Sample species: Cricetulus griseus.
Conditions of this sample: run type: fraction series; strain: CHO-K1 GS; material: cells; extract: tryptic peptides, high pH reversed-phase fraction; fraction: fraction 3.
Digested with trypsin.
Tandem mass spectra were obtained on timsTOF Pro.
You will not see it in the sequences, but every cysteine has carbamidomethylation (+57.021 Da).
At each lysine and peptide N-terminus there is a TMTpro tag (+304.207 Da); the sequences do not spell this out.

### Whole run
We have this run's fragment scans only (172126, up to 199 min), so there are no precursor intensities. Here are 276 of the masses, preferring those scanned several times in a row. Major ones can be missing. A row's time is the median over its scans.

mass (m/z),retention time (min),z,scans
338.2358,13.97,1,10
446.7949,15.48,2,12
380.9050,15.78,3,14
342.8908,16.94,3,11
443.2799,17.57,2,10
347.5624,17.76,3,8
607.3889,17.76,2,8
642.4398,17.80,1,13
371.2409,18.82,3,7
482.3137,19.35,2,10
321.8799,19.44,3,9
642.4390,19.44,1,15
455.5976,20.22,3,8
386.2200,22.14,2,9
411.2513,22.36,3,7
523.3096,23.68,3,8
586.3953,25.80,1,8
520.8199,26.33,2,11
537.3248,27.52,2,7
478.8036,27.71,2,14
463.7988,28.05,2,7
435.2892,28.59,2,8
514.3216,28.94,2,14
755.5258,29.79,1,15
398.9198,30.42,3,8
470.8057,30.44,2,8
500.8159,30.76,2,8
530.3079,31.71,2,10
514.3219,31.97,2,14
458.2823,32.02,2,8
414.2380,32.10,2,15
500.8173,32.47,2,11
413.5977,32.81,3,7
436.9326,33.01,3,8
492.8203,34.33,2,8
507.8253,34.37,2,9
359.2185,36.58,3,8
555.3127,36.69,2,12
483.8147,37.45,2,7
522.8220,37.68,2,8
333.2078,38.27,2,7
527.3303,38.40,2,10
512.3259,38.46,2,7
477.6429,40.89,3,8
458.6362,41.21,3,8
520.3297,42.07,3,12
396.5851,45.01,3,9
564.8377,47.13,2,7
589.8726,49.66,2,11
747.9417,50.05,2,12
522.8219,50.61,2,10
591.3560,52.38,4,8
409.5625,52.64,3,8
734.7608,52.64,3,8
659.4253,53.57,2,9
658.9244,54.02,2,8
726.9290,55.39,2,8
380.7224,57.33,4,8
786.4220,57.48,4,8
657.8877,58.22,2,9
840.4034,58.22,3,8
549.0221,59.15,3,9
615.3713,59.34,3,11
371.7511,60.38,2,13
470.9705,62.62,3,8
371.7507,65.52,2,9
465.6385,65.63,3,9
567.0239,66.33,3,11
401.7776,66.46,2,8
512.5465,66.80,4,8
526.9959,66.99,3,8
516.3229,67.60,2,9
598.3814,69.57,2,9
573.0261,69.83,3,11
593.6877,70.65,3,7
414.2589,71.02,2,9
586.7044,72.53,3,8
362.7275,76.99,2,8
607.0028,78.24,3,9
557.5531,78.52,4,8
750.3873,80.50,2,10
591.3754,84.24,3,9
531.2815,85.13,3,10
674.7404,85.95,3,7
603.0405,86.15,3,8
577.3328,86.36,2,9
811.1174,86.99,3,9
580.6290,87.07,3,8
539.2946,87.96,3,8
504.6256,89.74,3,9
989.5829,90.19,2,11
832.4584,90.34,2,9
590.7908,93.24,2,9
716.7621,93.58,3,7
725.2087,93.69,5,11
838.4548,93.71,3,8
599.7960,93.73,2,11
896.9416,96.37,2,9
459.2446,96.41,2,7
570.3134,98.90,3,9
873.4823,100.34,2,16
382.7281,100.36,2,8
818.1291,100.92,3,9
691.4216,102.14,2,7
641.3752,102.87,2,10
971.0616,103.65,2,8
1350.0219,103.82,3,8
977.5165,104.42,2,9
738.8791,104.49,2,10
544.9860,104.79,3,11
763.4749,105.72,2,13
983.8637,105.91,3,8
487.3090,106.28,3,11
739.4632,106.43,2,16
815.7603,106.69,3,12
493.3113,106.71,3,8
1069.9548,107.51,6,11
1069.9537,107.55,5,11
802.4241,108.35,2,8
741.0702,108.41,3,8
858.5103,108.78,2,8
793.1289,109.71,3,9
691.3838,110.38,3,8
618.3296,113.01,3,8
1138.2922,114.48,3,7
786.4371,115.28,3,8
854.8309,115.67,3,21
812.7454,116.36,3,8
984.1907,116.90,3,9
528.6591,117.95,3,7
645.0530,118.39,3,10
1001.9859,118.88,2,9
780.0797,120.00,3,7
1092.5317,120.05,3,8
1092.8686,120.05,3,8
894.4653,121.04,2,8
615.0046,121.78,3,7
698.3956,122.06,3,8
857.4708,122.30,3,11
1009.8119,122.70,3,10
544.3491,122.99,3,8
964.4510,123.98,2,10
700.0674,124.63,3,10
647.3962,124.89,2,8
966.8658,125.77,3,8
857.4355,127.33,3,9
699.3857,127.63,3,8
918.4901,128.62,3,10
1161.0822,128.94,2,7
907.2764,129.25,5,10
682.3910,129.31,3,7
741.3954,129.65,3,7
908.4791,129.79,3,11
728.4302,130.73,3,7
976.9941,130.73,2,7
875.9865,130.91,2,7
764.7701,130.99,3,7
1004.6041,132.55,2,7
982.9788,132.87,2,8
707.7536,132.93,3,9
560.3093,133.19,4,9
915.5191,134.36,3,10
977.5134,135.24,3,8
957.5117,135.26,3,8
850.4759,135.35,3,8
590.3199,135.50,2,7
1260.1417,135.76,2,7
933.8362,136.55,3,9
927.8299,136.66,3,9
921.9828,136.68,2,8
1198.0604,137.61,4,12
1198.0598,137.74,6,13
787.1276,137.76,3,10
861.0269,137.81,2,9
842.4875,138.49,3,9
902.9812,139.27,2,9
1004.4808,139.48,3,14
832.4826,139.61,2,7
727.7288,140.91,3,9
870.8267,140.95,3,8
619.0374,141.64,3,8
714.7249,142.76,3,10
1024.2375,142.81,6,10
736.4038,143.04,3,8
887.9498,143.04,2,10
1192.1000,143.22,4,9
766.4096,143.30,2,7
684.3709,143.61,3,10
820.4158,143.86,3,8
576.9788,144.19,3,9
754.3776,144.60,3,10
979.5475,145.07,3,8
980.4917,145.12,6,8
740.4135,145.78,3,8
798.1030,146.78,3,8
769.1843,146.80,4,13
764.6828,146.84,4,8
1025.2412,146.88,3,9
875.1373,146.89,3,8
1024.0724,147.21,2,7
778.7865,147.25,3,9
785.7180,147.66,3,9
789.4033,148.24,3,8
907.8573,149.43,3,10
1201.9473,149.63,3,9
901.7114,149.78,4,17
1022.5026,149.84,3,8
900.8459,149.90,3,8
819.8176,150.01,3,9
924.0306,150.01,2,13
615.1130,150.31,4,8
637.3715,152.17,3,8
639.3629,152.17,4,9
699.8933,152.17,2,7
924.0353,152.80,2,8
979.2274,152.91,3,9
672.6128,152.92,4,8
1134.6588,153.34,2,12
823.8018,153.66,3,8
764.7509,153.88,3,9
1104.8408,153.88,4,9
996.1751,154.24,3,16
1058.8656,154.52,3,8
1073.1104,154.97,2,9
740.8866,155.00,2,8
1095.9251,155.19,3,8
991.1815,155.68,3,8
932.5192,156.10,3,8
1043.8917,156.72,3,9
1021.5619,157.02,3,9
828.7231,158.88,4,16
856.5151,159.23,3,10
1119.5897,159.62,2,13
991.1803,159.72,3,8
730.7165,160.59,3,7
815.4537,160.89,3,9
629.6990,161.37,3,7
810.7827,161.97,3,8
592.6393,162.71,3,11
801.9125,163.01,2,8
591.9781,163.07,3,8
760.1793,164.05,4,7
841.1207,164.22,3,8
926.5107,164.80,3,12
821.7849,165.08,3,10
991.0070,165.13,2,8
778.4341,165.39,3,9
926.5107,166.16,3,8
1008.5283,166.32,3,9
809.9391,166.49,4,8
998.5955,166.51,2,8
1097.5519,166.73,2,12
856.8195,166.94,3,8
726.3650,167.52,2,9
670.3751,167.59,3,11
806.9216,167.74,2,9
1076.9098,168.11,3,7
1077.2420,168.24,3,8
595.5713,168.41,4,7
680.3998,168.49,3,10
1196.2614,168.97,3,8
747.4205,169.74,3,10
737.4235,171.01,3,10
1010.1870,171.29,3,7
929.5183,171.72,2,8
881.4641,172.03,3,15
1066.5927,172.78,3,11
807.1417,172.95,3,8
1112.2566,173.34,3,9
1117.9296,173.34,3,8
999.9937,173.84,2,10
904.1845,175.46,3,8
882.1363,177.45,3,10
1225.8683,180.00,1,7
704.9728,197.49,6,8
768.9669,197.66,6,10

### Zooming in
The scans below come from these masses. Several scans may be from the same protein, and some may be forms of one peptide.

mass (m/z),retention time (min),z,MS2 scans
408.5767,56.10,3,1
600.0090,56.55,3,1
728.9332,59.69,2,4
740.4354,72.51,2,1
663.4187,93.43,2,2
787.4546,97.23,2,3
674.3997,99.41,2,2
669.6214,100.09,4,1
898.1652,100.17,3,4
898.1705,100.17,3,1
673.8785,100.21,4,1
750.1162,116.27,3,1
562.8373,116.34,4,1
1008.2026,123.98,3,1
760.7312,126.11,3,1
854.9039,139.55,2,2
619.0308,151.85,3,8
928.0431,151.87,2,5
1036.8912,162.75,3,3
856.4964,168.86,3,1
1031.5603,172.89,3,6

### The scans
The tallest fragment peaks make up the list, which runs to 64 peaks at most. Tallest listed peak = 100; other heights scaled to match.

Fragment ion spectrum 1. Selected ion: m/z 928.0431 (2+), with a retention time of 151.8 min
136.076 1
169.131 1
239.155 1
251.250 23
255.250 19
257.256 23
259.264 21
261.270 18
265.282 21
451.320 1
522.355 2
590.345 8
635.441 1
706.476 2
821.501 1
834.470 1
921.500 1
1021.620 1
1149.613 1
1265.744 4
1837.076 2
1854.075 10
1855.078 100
Best match: GIDPFSLDALAK
Chance of being right: 0.90
Explained peaks:
* 451.320 = y1
* 522.355 = y2
* 590.345 = b3
* 635.441 = y3
* 706.476 = y4
* 821.501 = y5
* 834.470 = b5
* 921.500 = b6
* 1021.620 = y7
* 1149.613 = b8
* 1265.744 = y9
* 1855.078 = p

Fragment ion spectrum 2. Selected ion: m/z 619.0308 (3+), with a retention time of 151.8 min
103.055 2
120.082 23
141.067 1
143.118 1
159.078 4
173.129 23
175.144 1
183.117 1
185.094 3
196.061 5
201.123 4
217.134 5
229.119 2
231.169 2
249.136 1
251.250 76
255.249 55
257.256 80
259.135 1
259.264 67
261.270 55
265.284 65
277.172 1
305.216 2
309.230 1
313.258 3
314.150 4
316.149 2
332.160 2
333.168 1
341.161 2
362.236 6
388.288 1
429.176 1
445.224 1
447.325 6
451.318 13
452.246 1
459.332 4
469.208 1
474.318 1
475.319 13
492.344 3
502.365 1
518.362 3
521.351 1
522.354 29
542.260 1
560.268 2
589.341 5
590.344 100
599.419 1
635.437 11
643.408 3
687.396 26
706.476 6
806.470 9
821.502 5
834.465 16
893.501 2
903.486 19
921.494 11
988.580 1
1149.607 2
The same neutral mass as scan 1, at another charge and at about the same time. The peaks in common include that scan's b5, b6, b8, y1, y2, y3, y4 and y5.
Best match: GIDPFSLDALAK
Chance of being right: 0.99
Explained peaks:
* 120.082 = imm(F)
* 314.150 = internal PFS-H2O
* 316.149 = internal SLD
* 332.160 = internal PFS
* 362.236 = b1
* 447.325 = a2
* 451.318 = y1
* 475.319 = b2
* 522.354 = y2
* 560.268 = internal PFSLD
* 590.344 = b3
* 635.437 = y3
* 687.396 = b4
* 706.476 = y4
* 806.470 = a5
* 821.502 = y5
* 834.465 = b5
* 893.501 = a6
* 903.486 = b6-H2O
* 921.494 = b6
* 1149.607 = b8

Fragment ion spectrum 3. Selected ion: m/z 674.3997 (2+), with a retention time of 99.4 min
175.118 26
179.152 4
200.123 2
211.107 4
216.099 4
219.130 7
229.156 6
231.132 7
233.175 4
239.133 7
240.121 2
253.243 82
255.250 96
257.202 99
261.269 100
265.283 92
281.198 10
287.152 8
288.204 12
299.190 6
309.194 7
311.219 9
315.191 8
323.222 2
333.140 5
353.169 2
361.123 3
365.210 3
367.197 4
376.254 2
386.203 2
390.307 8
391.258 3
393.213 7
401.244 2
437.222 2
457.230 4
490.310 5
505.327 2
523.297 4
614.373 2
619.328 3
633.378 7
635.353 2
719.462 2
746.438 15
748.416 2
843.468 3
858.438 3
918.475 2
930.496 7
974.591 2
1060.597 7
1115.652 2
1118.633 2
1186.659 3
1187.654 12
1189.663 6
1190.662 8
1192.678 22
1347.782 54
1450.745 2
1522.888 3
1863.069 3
Best match: ISQLQADLR
Chance of being right: 0.50
Explained peaks:
* 175.118 = y1
* 288.204 = y2
* 386.203 = y3-NH3
* 390.307 = a1
* 505.327 = b2
* 633.378 = b3
* 843.468 = y7
* 930.496 = y8
* 1060.597 = b7
* 1347.782 = p

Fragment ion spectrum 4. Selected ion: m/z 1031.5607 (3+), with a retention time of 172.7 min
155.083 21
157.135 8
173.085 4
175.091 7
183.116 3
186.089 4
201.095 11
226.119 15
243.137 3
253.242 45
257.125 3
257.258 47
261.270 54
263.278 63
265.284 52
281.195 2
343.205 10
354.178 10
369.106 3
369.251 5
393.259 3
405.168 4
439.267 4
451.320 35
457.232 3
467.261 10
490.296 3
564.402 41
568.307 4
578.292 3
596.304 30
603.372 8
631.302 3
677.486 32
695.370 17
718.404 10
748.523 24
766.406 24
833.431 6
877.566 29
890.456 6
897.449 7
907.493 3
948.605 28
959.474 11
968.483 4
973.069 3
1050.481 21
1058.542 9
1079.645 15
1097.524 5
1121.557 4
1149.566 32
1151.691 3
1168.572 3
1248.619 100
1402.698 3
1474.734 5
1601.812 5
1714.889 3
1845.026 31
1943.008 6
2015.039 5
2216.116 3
Best match: NAIDDGCVVPGAGAIEVAMAEALIK
Chance of being right: 0.99
Explained peaks:
* 155.083 = internal PG
* 186.089 = internal GAG
* 226.119 = internal PGA
* 257.125 = internal GAGA
* 354.178 = internal PGAGA
* 451.320 = y1
* 467.261 = internal PGAGAI
* 490.296 = b2
* 564.402 = y2
* 603.372 = b3
* 677.486 = y3
* 718.404 = b4
* 748.523 = y4
* 833.431 = b5
* 877.566 = y5
* 890.456 = b6
* 948.605 = y6
* 1050.481 = b7
* 1079.645 = y7
* 1121.557 = a8
* 1149.566 = b8
* 1248.619 = b9
* 1402.698 = b11
* 1601.812 = b14
* 1714.889 = b15
* 1845.026 = y16
* 1943.008 = b17
* 2216.116 = b20

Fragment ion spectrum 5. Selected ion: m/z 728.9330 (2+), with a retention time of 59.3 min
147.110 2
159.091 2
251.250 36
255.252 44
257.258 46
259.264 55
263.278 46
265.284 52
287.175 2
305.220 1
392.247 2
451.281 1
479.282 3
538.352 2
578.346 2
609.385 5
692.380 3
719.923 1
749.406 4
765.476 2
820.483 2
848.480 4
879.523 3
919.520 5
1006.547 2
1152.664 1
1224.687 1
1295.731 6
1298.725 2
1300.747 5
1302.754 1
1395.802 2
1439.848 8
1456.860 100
Best match: SSVNGVASK
Chance of being right: 0.90
Explained peaks:
* 392.247 = b1
* 451.281 = a2
* 479.282 = b2
* 538.352 = y2
* 578.346 = b3
* 609.385 = y3
* 692.380 = b4
* 719.923 = p-H2O++
* 749.406 = b5
* 765.476 = y5
* 820.483 = a6
* 848.480 = b6
* 879.523 = y6
* 919.520 = b7
* 1006.547 = b8
* 1456.860 = p

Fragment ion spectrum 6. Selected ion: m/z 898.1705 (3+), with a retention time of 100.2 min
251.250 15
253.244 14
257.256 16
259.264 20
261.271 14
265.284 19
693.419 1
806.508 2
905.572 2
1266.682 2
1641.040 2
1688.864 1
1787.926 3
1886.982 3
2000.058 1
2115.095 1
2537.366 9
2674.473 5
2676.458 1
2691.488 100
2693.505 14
Best match: NVCGDSDKGFVVINQK
Chance of being right: 0.90
Explained peaks:
* 693.419 = y3
* 806.508 = y4
* 905.572 = y5
* 1641.040 = y9
* 1688.864 = b10
* 1787.926 = b11
* 1886.982 = b12
* 2000.058 = b13

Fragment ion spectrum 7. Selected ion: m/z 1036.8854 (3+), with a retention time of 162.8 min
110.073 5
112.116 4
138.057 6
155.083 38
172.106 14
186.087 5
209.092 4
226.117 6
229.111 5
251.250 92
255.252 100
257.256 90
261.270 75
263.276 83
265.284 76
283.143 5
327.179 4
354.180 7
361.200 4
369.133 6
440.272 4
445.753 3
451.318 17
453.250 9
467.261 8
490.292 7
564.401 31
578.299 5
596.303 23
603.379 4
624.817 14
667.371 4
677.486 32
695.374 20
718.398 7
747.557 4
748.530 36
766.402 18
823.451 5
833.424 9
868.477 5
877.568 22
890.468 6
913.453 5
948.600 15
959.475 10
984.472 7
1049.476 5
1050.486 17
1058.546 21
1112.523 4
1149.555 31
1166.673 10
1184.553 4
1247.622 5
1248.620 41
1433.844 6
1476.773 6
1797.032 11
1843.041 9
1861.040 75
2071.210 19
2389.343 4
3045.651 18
Compared with scan 4, the neutral mass is about 15.97 Da heavier. The peaks in common include that scan's b8, b9, y1, y2, y3, y4, y5 and y6. Moved by the same mass: that scan's y16 to 1861.040.
Best match: NAIDDGCVVPGAGAIEVAM(+15.99)AEALIK
Chance of being right: 0.99
Explained peaks:
* 186.087 = internal GAG
* 226.117 = internal PGA
* 451.318 = y1
* 467.261 = internal PGAGAI
* 490.292 = b2
* 564.401 = y2
* 603.379 = b3
* 677.486 = y3
* 718.398 = b4
* 748.530 = y4
* 833.424 = b5
* 877.568 = y5
* 890.468 = b6
* 948.600 = y6
* 1050.486 = b7
* 1149.555 = b8
* 1166.673 = y8
* 1248.620 = b9
* 1797.032 = y16-CH4SO
* 1843.041 = y16-H2O
* 1861.040 = y16

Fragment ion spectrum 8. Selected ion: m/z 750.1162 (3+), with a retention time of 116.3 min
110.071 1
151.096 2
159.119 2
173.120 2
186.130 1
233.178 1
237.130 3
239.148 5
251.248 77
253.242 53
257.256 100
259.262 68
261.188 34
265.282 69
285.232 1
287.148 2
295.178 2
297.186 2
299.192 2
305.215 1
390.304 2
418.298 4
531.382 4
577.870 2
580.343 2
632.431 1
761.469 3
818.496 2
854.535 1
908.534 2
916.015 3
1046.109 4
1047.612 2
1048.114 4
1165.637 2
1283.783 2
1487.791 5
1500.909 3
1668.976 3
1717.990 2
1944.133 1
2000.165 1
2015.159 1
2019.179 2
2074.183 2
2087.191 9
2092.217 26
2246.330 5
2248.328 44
Best match: IITEGFEAAKEK
Chance of being right: 0.90
Explained peaks:
* 305.215 = tag ion
* 390.304 = a1
* 418.298 = b1
* 531.382 = b2
* 577.870 = y5++
* 632.431 = b3
* 761.469 = b4
* 818.496 = b5
* 916.015 = y11++
* 1165.637 = b8
* 1283.783 = y6
* 1668.976 = b10
* 1717.990 = y10
* 2248.328 = p

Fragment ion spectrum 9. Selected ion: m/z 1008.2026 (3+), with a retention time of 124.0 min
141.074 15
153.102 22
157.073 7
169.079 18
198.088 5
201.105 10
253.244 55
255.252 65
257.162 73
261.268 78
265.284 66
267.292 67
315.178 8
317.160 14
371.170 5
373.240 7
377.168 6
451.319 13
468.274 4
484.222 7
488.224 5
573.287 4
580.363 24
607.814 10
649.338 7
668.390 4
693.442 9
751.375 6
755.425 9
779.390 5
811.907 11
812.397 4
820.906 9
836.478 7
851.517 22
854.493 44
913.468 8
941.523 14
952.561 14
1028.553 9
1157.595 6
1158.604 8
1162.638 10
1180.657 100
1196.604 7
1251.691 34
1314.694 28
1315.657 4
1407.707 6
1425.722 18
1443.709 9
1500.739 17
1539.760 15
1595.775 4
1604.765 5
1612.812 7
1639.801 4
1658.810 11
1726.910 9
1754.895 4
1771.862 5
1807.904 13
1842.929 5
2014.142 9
Best match: YLSSVSSEGTQGGTIAPMTGTIEK
Chance of being right: 0.99
Explained peaks:
* 451.319 = y1
* 468.274 = b1
* 580.363 = y2
* 668.390 = b3
* 693.442 = y3
* 755.425 = b4
* 836.478 = b5-H2O
* 851.517 = y5
* 854.493 = b5
* 941.523 = b6
* 952.561 = y6
* 1028.553 = b7
* 1157.595 = b8
* 1158.604 = b8 isotope
* 1162.638 = y8-H2O
* 1180.657 = y8
* 1196.604 = b9-H2O
* 1251.691 = y9
* 1315.657 = b10
* 1425.722 = b11-H2O
* 1443.709 = b11
* 1500.739 = b12
* 1539.760 = b13-H2O
* 1658.810 = b14
* 1754.895 = b15-NH3
* 1771.862 = b15
* 1842.929 = b16

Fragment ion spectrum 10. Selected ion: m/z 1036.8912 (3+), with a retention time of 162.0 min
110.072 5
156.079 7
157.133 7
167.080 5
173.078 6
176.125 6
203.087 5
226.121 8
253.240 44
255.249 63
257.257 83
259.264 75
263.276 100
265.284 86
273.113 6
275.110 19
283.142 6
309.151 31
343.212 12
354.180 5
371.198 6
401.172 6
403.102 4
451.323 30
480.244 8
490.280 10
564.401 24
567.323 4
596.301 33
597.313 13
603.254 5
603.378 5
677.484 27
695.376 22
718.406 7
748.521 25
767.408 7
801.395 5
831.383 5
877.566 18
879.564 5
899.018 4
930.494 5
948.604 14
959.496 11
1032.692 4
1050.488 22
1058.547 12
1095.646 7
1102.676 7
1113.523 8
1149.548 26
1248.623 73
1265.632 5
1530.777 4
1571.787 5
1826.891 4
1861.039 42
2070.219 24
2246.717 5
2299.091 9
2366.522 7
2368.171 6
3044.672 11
The same precursor as scan 7. The peaks in common include that scan's b9, y1, y2, y3, y4, y5, y6 and y16.
Best match: NAIDDGCVVPGAGAIEVAM(+15.99)AEALIK
Chance of being right: 0.99
Explained peaks:
* 283.142 = internal PGAG
* 354.180 = internal PGAGA
* 451.323 = y1
* 564.401 = y2
* 603.378 = b3
* 677.484 = y3
* 718.406 = b4
* 748.521 = y4
* 877.566 = y5
* 948.604 = y6
* 1050.488 = b7
* 1095.646 = y7
* 1102.676 = y8-CH4SO
* 1149.548 = b8
* 1248.623 = b9
* 1530.777 = b13
* 1826.891 = b16-NH3
* 1861.039 = y16
* 2368.171 = b22-CH4SO

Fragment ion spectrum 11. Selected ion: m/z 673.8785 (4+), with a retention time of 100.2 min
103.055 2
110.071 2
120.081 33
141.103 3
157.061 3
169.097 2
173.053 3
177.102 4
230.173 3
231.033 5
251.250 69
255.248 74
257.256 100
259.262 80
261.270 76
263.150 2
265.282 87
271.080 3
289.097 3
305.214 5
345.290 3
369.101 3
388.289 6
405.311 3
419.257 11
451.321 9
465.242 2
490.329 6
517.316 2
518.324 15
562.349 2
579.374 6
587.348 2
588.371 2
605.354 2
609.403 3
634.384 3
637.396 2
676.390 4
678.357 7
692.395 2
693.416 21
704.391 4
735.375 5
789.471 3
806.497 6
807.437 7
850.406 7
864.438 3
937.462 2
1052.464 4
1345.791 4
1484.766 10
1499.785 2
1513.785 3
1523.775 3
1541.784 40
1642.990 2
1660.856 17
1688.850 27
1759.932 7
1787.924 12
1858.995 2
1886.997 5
Same neutral mass as scan 6, at another charge and at about the same time. The peaks in common include that scan's b10, b11, b12, y3 and y4.
Best match: NVCGDSDKGFVVINQK
Chance of being right: 0.99
Explained peaks:
* 120.081 = imm(F)
* 305.214 = tag ion
* 419.257 = b1
* 451.321 = y1
* 490.329 = a2
* 518.324 = b2
* 562.349 = y2-NH3
* 579.374 = y2
* 605.354 = internal DKG
* 637.396 = internal KGF
* 676.390 = y3-NH3
* 678.357 = b3
* 693.416 = y3
* 735.375 = b4
* 789.471 = y4-NH3
* 806.497 = y4
* 850.406 = b5
* 1052.464 = b7
* 1484.766 = b8
* 1513.785 = a9
* 1523.775 = b9-H2O
* 1541.784 = b9
* 1660.856 = a10
* 1688.850 = b10
* 1759.932 = a11
* 1787.924 = b11
* 1858.995 = a12
* 1886.997 = b12

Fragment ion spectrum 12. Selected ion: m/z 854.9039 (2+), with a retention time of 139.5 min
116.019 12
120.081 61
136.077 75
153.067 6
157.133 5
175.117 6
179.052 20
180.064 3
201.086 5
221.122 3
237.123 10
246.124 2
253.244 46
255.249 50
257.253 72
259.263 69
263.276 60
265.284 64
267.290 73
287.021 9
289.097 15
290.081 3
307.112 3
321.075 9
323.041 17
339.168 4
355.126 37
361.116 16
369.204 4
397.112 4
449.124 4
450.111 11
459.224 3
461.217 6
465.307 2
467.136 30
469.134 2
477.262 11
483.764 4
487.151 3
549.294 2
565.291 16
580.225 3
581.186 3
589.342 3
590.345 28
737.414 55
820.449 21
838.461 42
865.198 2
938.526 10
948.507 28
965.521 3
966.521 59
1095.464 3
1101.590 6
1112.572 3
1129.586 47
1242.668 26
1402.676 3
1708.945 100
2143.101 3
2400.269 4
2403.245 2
Best match: unassigned

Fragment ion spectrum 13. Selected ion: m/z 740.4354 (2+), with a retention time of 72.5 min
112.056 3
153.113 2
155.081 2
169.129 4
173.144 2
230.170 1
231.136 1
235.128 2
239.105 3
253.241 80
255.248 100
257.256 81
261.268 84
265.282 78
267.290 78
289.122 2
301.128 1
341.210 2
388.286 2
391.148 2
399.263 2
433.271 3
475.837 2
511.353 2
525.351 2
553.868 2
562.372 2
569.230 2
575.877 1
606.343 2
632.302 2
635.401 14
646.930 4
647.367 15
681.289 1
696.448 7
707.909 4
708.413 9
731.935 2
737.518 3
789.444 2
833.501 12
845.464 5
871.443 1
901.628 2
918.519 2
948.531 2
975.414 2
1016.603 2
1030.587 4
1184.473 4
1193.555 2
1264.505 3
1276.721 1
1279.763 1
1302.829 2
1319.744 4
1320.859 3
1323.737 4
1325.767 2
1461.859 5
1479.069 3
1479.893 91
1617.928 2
Best match: unidentified

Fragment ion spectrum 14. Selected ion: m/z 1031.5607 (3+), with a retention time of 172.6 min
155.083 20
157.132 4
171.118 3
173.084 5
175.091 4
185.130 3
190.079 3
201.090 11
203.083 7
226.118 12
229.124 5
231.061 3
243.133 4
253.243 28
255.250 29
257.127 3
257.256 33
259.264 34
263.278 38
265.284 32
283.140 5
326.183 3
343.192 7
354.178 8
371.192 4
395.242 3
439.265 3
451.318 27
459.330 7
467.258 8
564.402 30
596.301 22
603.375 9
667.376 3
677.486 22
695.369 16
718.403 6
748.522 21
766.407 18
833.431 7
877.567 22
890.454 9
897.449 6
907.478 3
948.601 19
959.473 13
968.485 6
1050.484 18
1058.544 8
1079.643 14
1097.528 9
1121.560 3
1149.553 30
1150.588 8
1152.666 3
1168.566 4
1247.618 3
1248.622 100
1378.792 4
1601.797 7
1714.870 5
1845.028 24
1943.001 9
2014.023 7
The same precursor as scan 4 and at about the same time. Recurring here: that scan's y1, y2, y3, y4, y5, y6, y7 and y16.
Best match: NAIDDGCVVPGAGAIEVAMAEALIK
Chance of being right: 0.99
Explained peaks:
* 155.083 = internal PG
* 157.132 = internal AI-CO
* 175.091 = internal AM-CO
* 185.130 = internal AI
* 203.083 = internal AM
* 226.118 = internal PGA
* 231.061 = internal DD
* 243.133 = internal IE
* 283.140 = internal PGAG
* 354.178 = internal PGAGA
* 371.192 = internal GAIE
* 451.318 = y1
* 467.258 = internal PGAGAI
* 564.402 = y2
* 603.375 = b3
* 677.486 = y3
* 718.403 = b4
* 748.522 = y4
* 833.431 = b5
* 877.567 = y5
* 890.454 = b6
* 948.601 = y6
* 1050.484 = b7
* 1079.643 = y7
* 1121.560 = a8
* 1149.553 = b8
* 1248.622 = b9
* 1378.792 = y10
* 1601.797 = b14
* 1714.870 = b15
* 1845.028 = y16
* 1943.001 = b17
* 2014.023 = b18

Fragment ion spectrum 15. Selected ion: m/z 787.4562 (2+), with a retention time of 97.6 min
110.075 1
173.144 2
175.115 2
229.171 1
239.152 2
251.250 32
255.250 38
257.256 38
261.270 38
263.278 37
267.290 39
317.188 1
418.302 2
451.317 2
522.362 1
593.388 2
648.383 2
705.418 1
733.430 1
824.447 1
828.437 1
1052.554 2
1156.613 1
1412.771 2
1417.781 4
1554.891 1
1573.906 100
Best match: ITEGFEAAK
Chance of being right: 0.90
Explained peaks:
* 418.302 = b1
* 451.317 = y1
* 522.362 = y2
* 593.388 = y3
* 648.383 = b3
* 705.418 = b4
* 1052.554 = b7
* 1156.613 = y8
* 1573.906 = p

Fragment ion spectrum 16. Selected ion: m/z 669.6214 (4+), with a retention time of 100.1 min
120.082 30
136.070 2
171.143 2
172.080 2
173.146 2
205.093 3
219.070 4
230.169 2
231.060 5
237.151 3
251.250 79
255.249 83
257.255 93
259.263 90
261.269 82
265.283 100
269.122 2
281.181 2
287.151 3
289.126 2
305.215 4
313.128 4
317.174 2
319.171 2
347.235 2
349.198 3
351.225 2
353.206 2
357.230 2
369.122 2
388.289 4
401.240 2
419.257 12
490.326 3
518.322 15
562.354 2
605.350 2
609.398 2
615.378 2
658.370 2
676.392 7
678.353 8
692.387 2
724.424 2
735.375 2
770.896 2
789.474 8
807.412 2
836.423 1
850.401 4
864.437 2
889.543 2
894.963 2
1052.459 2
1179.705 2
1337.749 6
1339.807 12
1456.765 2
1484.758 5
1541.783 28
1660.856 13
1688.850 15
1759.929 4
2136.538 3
Best match: NVCGDSDKGFVVIN(-17.03)QK
Chance of being right: 0.45
Alternatives: NVCGDSDKGFVVINQ(-17.03)K 0.30
Explained peaks (first sequence):
* 120.082 = imm(F)
* 305.215 = tag ion
* 419.257 = b1
* 490.326 = a2
* 518.322 = b2
* 562.354 = y2-NH3
* 676.392 = y3
* 678.353 = b3
* 735.375 = b4
* 789.474 = y4
* 850.401 = b5
* 1052.459 = b7
* 1456.765 = a8
* 1484.758 = b8
* 1541.783 = b9
* 1660.856 = a10
* 1688.850 = b10

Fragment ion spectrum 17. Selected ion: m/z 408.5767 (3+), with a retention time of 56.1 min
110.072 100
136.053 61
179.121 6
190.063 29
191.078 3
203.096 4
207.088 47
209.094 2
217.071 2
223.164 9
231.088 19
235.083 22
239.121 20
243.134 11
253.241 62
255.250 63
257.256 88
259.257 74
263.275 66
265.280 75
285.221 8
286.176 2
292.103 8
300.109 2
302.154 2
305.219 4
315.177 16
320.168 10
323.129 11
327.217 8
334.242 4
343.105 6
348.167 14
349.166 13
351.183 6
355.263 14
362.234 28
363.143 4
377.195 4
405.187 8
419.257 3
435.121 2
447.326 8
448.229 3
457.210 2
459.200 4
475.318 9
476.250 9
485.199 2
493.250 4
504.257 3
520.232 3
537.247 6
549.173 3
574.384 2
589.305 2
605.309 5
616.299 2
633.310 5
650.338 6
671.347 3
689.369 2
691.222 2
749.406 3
Best match: no reliable match

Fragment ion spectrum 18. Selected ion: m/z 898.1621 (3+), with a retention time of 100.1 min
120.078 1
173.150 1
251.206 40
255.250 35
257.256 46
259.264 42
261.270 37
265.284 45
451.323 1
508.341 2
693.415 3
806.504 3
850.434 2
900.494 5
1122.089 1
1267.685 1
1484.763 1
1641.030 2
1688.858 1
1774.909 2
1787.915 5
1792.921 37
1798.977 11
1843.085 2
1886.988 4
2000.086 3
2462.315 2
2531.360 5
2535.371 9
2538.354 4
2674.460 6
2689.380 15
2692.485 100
Same neutral mass as scan 11, at another charge and at about the same time. Shared peaks include that scan's b8, b10, b11, b12, y1, y3 and y4.
Best match: NVCGDSDKGFVVINQK
Chance of being right: 0.90
Explained peaks:
* 120.078 = imm(F)
* 451.323 = y1
* 693.415 = y3
* 806.504 = y4
* 1484.763 = b8
* 1641.030 = y9
* 1688.858 = b10
* 1787.915 = b11
* 1843.085 = y11
* 1886.988 = b12
* 2000.086 = b13
* 2692.485 = p

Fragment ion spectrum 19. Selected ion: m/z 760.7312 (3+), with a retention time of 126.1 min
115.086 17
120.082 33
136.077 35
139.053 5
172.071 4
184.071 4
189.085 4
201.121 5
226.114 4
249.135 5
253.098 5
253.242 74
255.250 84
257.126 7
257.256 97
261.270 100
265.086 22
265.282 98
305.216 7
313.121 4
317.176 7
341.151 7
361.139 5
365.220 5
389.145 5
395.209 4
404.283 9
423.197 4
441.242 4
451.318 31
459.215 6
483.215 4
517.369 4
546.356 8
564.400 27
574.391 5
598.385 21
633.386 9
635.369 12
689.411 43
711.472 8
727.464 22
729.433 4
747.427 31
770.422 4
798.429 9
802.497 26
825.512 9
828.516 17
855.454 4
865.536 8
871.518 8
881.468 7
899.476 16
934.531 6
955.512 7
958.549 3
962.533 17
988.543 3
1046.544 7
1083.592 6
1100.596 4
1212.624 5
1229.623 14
Best match: VLGDLCSEGGCTYLK
Chance of being right: 0.99
Explained peaks:
* 136.077 = imm(Y)
* 305.216 = tag ion
* 389.145 = internal DLC
* 404.283 = b1
* 451.318 = y1
* 517.369 = b2
* 564.400 = y2
* 574.391 = b3
* 689.411 = b4
* 727.464 = y3
* 802.497 = b5
* 828.516 = y4
* 934.531 = a6
* 962.533 = b6
* 988.543 = y5

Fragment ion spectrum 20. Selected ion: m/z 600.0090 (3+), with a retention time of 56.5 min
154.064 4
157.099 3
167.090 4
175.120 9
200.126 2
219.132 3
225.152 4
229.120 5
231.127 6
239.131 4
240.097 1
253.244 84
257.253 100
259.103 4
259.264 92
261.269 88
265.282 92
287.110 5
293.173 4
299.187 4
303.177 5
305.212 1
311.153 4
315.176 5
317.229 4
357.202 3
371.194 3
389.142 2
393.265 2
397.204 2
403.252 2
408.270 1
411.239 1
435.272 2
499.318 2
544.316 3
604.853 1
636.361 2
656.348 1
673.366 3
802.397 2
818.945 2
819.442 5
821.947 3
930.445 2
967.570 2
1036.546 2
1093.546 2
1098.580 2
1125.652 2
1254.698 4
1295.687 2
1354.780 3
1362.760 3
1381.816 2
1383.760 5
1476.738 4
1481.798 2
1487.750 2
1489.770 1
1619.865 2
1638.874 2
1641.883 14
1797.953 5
Best match: MKQEEQLQR
Chance of being right: 0.90
Explained peaks:
* 175.120 = y1
* 303.177 = y2
* 305.212 = tag ion
* 544.316 = y4
* 656.348 = y5-NH3
* 673.366 = y5
* 802.397 = y6
* 1125.652 = b4
* 1254.698 = b5
* 1362.760 = y8

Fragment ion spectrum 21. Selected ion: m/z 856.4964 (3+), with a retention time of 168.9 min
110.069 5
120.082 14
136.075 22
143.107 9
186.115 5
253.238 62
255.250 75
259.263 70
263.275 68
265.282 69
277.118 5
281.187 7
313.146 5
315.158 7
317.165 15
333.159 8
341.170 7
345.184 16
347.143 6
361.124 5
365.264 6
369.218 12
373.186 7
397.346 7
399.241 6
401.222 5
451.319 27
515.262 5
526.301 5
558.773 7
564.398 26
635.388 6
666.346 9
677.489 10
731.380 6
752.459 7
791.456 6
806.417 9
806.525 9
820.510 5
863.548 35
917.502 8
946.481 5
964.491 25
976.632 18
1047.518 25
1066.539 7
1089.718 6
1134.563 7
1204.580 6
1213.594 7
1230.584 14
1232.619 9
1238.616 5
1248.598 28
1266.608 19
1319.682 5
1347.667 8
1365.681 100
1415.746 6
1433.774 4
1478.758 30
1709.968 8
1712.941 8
Best match: DITGDGTTSNVLIIGELLK
Chance of being right: 0.99
Explained peaks:
* 451.319 = y1
* 564.398 = y2
* 677.489 = y3
* 806.417 = b5
* 806.525 = y4
* 863.548 = y5
* 946.481 = b7-H2O
* 964.491 = b7
* 976.632 = y6
* 1047.518 = b8-H2O
* 1089.718 = y7
* 1134.563 = b9-H2O
* 1238.616 = a10
* 1248.598 = b10-H2O
* 1266.608 = b10
* 1347.667 = b11-H2O
* 1365.681 = b11
* 1478.758 = b12

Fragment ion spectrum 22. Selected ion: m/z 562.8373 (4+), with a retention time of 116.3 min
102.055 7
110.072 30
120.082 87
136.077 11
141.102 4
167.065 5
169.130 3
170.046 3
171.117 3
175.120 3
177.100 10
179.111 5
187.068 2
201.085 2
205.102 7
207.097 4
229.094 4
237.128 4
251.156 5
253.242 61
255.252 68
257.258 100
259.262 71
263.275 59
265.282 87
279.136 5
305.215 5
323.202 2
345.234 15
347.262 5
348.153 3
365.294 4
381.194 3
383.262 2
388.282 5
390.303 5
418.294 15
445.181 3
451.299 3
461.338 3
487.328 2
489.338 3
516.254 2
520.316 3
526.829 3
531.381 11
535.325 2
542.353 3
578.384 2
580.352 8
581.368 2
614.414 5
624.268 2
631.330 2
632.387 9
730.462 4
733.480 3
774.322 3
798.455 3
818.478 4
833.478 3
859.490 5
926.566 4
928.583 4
Same neutral mass as scan 8, at another charge and at about the same time. Shared peaks include that scan's b1, b2 and b5.
Best match: IITEGFEAAKEK
Chance of being right: 0.90
Explained peaks:
* 102.055 = imm(E)
* 120.082 = imm(F)
* 305.215 = tag ion
* 390.303 = a1
* 418.294 = b1
* 531.381 = b2
* 542.353 = y4++
* 580.352 = y2
* 614.414 = b3-H2O
* 818.478 = b5
* 859.490 = y10++

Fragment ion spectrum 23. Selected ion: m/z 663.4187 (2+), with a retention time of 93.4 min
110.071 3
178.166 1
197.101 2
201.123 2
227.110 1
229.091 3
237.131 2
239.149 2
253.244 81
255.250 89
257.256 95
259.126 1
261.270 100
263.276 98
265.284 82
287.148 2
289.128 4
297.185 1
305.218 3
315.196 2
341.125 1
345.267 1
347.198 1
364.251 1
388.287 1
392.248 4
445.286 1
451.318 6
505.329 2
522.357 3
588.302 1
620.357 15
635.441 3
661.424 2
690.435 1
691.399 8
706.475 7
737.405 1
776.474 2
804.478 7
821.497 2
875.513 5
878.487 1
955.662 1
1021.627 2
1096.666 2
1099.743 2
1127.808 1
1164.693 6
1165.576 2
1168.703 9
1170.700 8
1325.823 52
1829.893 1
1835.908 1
Relative to scan 2, the neutral mass is about 529.25 Da lighter. The peaks in common include scan 2's y1, y2, y3, y4 and y5. Shifted by that mass: that scan's b6 to 392.248 (b1 here), b8 to 620.357 (b3 here).
Best match: SLDALAK
Chance of being right: 0.90
Explained peaks:
* 364.251 = a1
* 392.248 = b1
* 451.318 = y1
* 505.329 = b2
* 522.357 = y2
* 620.357 = b3
* 635.441 = y3
* 691.399 = b4
* 706.475 = y4
* 804.478 = b5
* 821.497 = y5
* 875.513 = b6
* 1325.823 = p

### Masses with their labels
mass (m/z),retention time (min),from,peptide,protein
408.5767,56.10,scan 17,unknown,-
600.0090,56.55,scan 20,MKQEEQLQR,B3GAT3
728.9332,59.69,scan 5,SSVNGVASK,Mccc1
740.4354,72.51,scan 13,unknown,-
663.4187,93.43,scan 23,SLDALAK,Cct6a
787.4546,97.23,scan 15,ITEGFEAAK,Cct6a
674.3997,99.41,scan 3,ISQLQADLR (uncertain),"B3GAT3, if the peptide is right"
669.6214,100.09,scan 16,NVCGDSDKGFVVIN(-17.03)QK (only a guess),"Cct6a, if the peptide is right"
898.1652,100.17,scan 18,NVCGDSDKGFVVINQK,Cct6a
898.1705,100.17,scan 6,NVCGDSDKGFVVINQK,Cct6a
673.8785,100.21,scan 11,NVCGDSDKGFVVINQK,Cct6a
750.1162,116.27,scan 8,IITEGFEAAKEK,Cct6a
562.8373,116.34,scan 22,IITEGFEAAKEK,Cct6a
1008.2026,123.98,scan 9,YLSSVSSEGTQGGTIAPMTGTIEK,Mccc1
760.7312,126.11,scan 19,VLGDLCSEGGCTYLK,Mccc1
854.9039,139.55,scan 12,unknown,-
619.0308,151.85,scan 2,GIDPFSLDALAK,Cct6a
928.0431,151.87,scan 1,GIDPFSLDALAK,Cct6a
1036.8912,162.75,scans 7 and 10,NAIDDGCVVPGAGAIEVAM(+15.99)AEALIK,Cct6a
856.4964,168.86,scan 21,DITGDGTTSNVLIIGELLK,Cct6a
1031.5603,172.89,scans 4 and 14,NAIDDGCVVPGAGAIEVAMAEALIK,Cct6a

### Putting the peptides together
- Scans 1, 2, 4, 6, 7, 8, 10, 11, 14, 15, 18, 21, 22 and 23: 7 peptides of T-complex protein 1 subunit zeta (Cct6a, G3I2M1). These scans cover residues 86-104, 118-129, 280-307 and 400-424 of its 531 residues. Scan 16 may belong here too.
- Scans 5, 9 and 19: 3 peptides of Methylcrotonoyl-CoA carboxylase subunit alpha, mitochondrial (Mccc1, A0A9J7F194). These scans cover residues 581-604 and 632-655 of its 717 residues.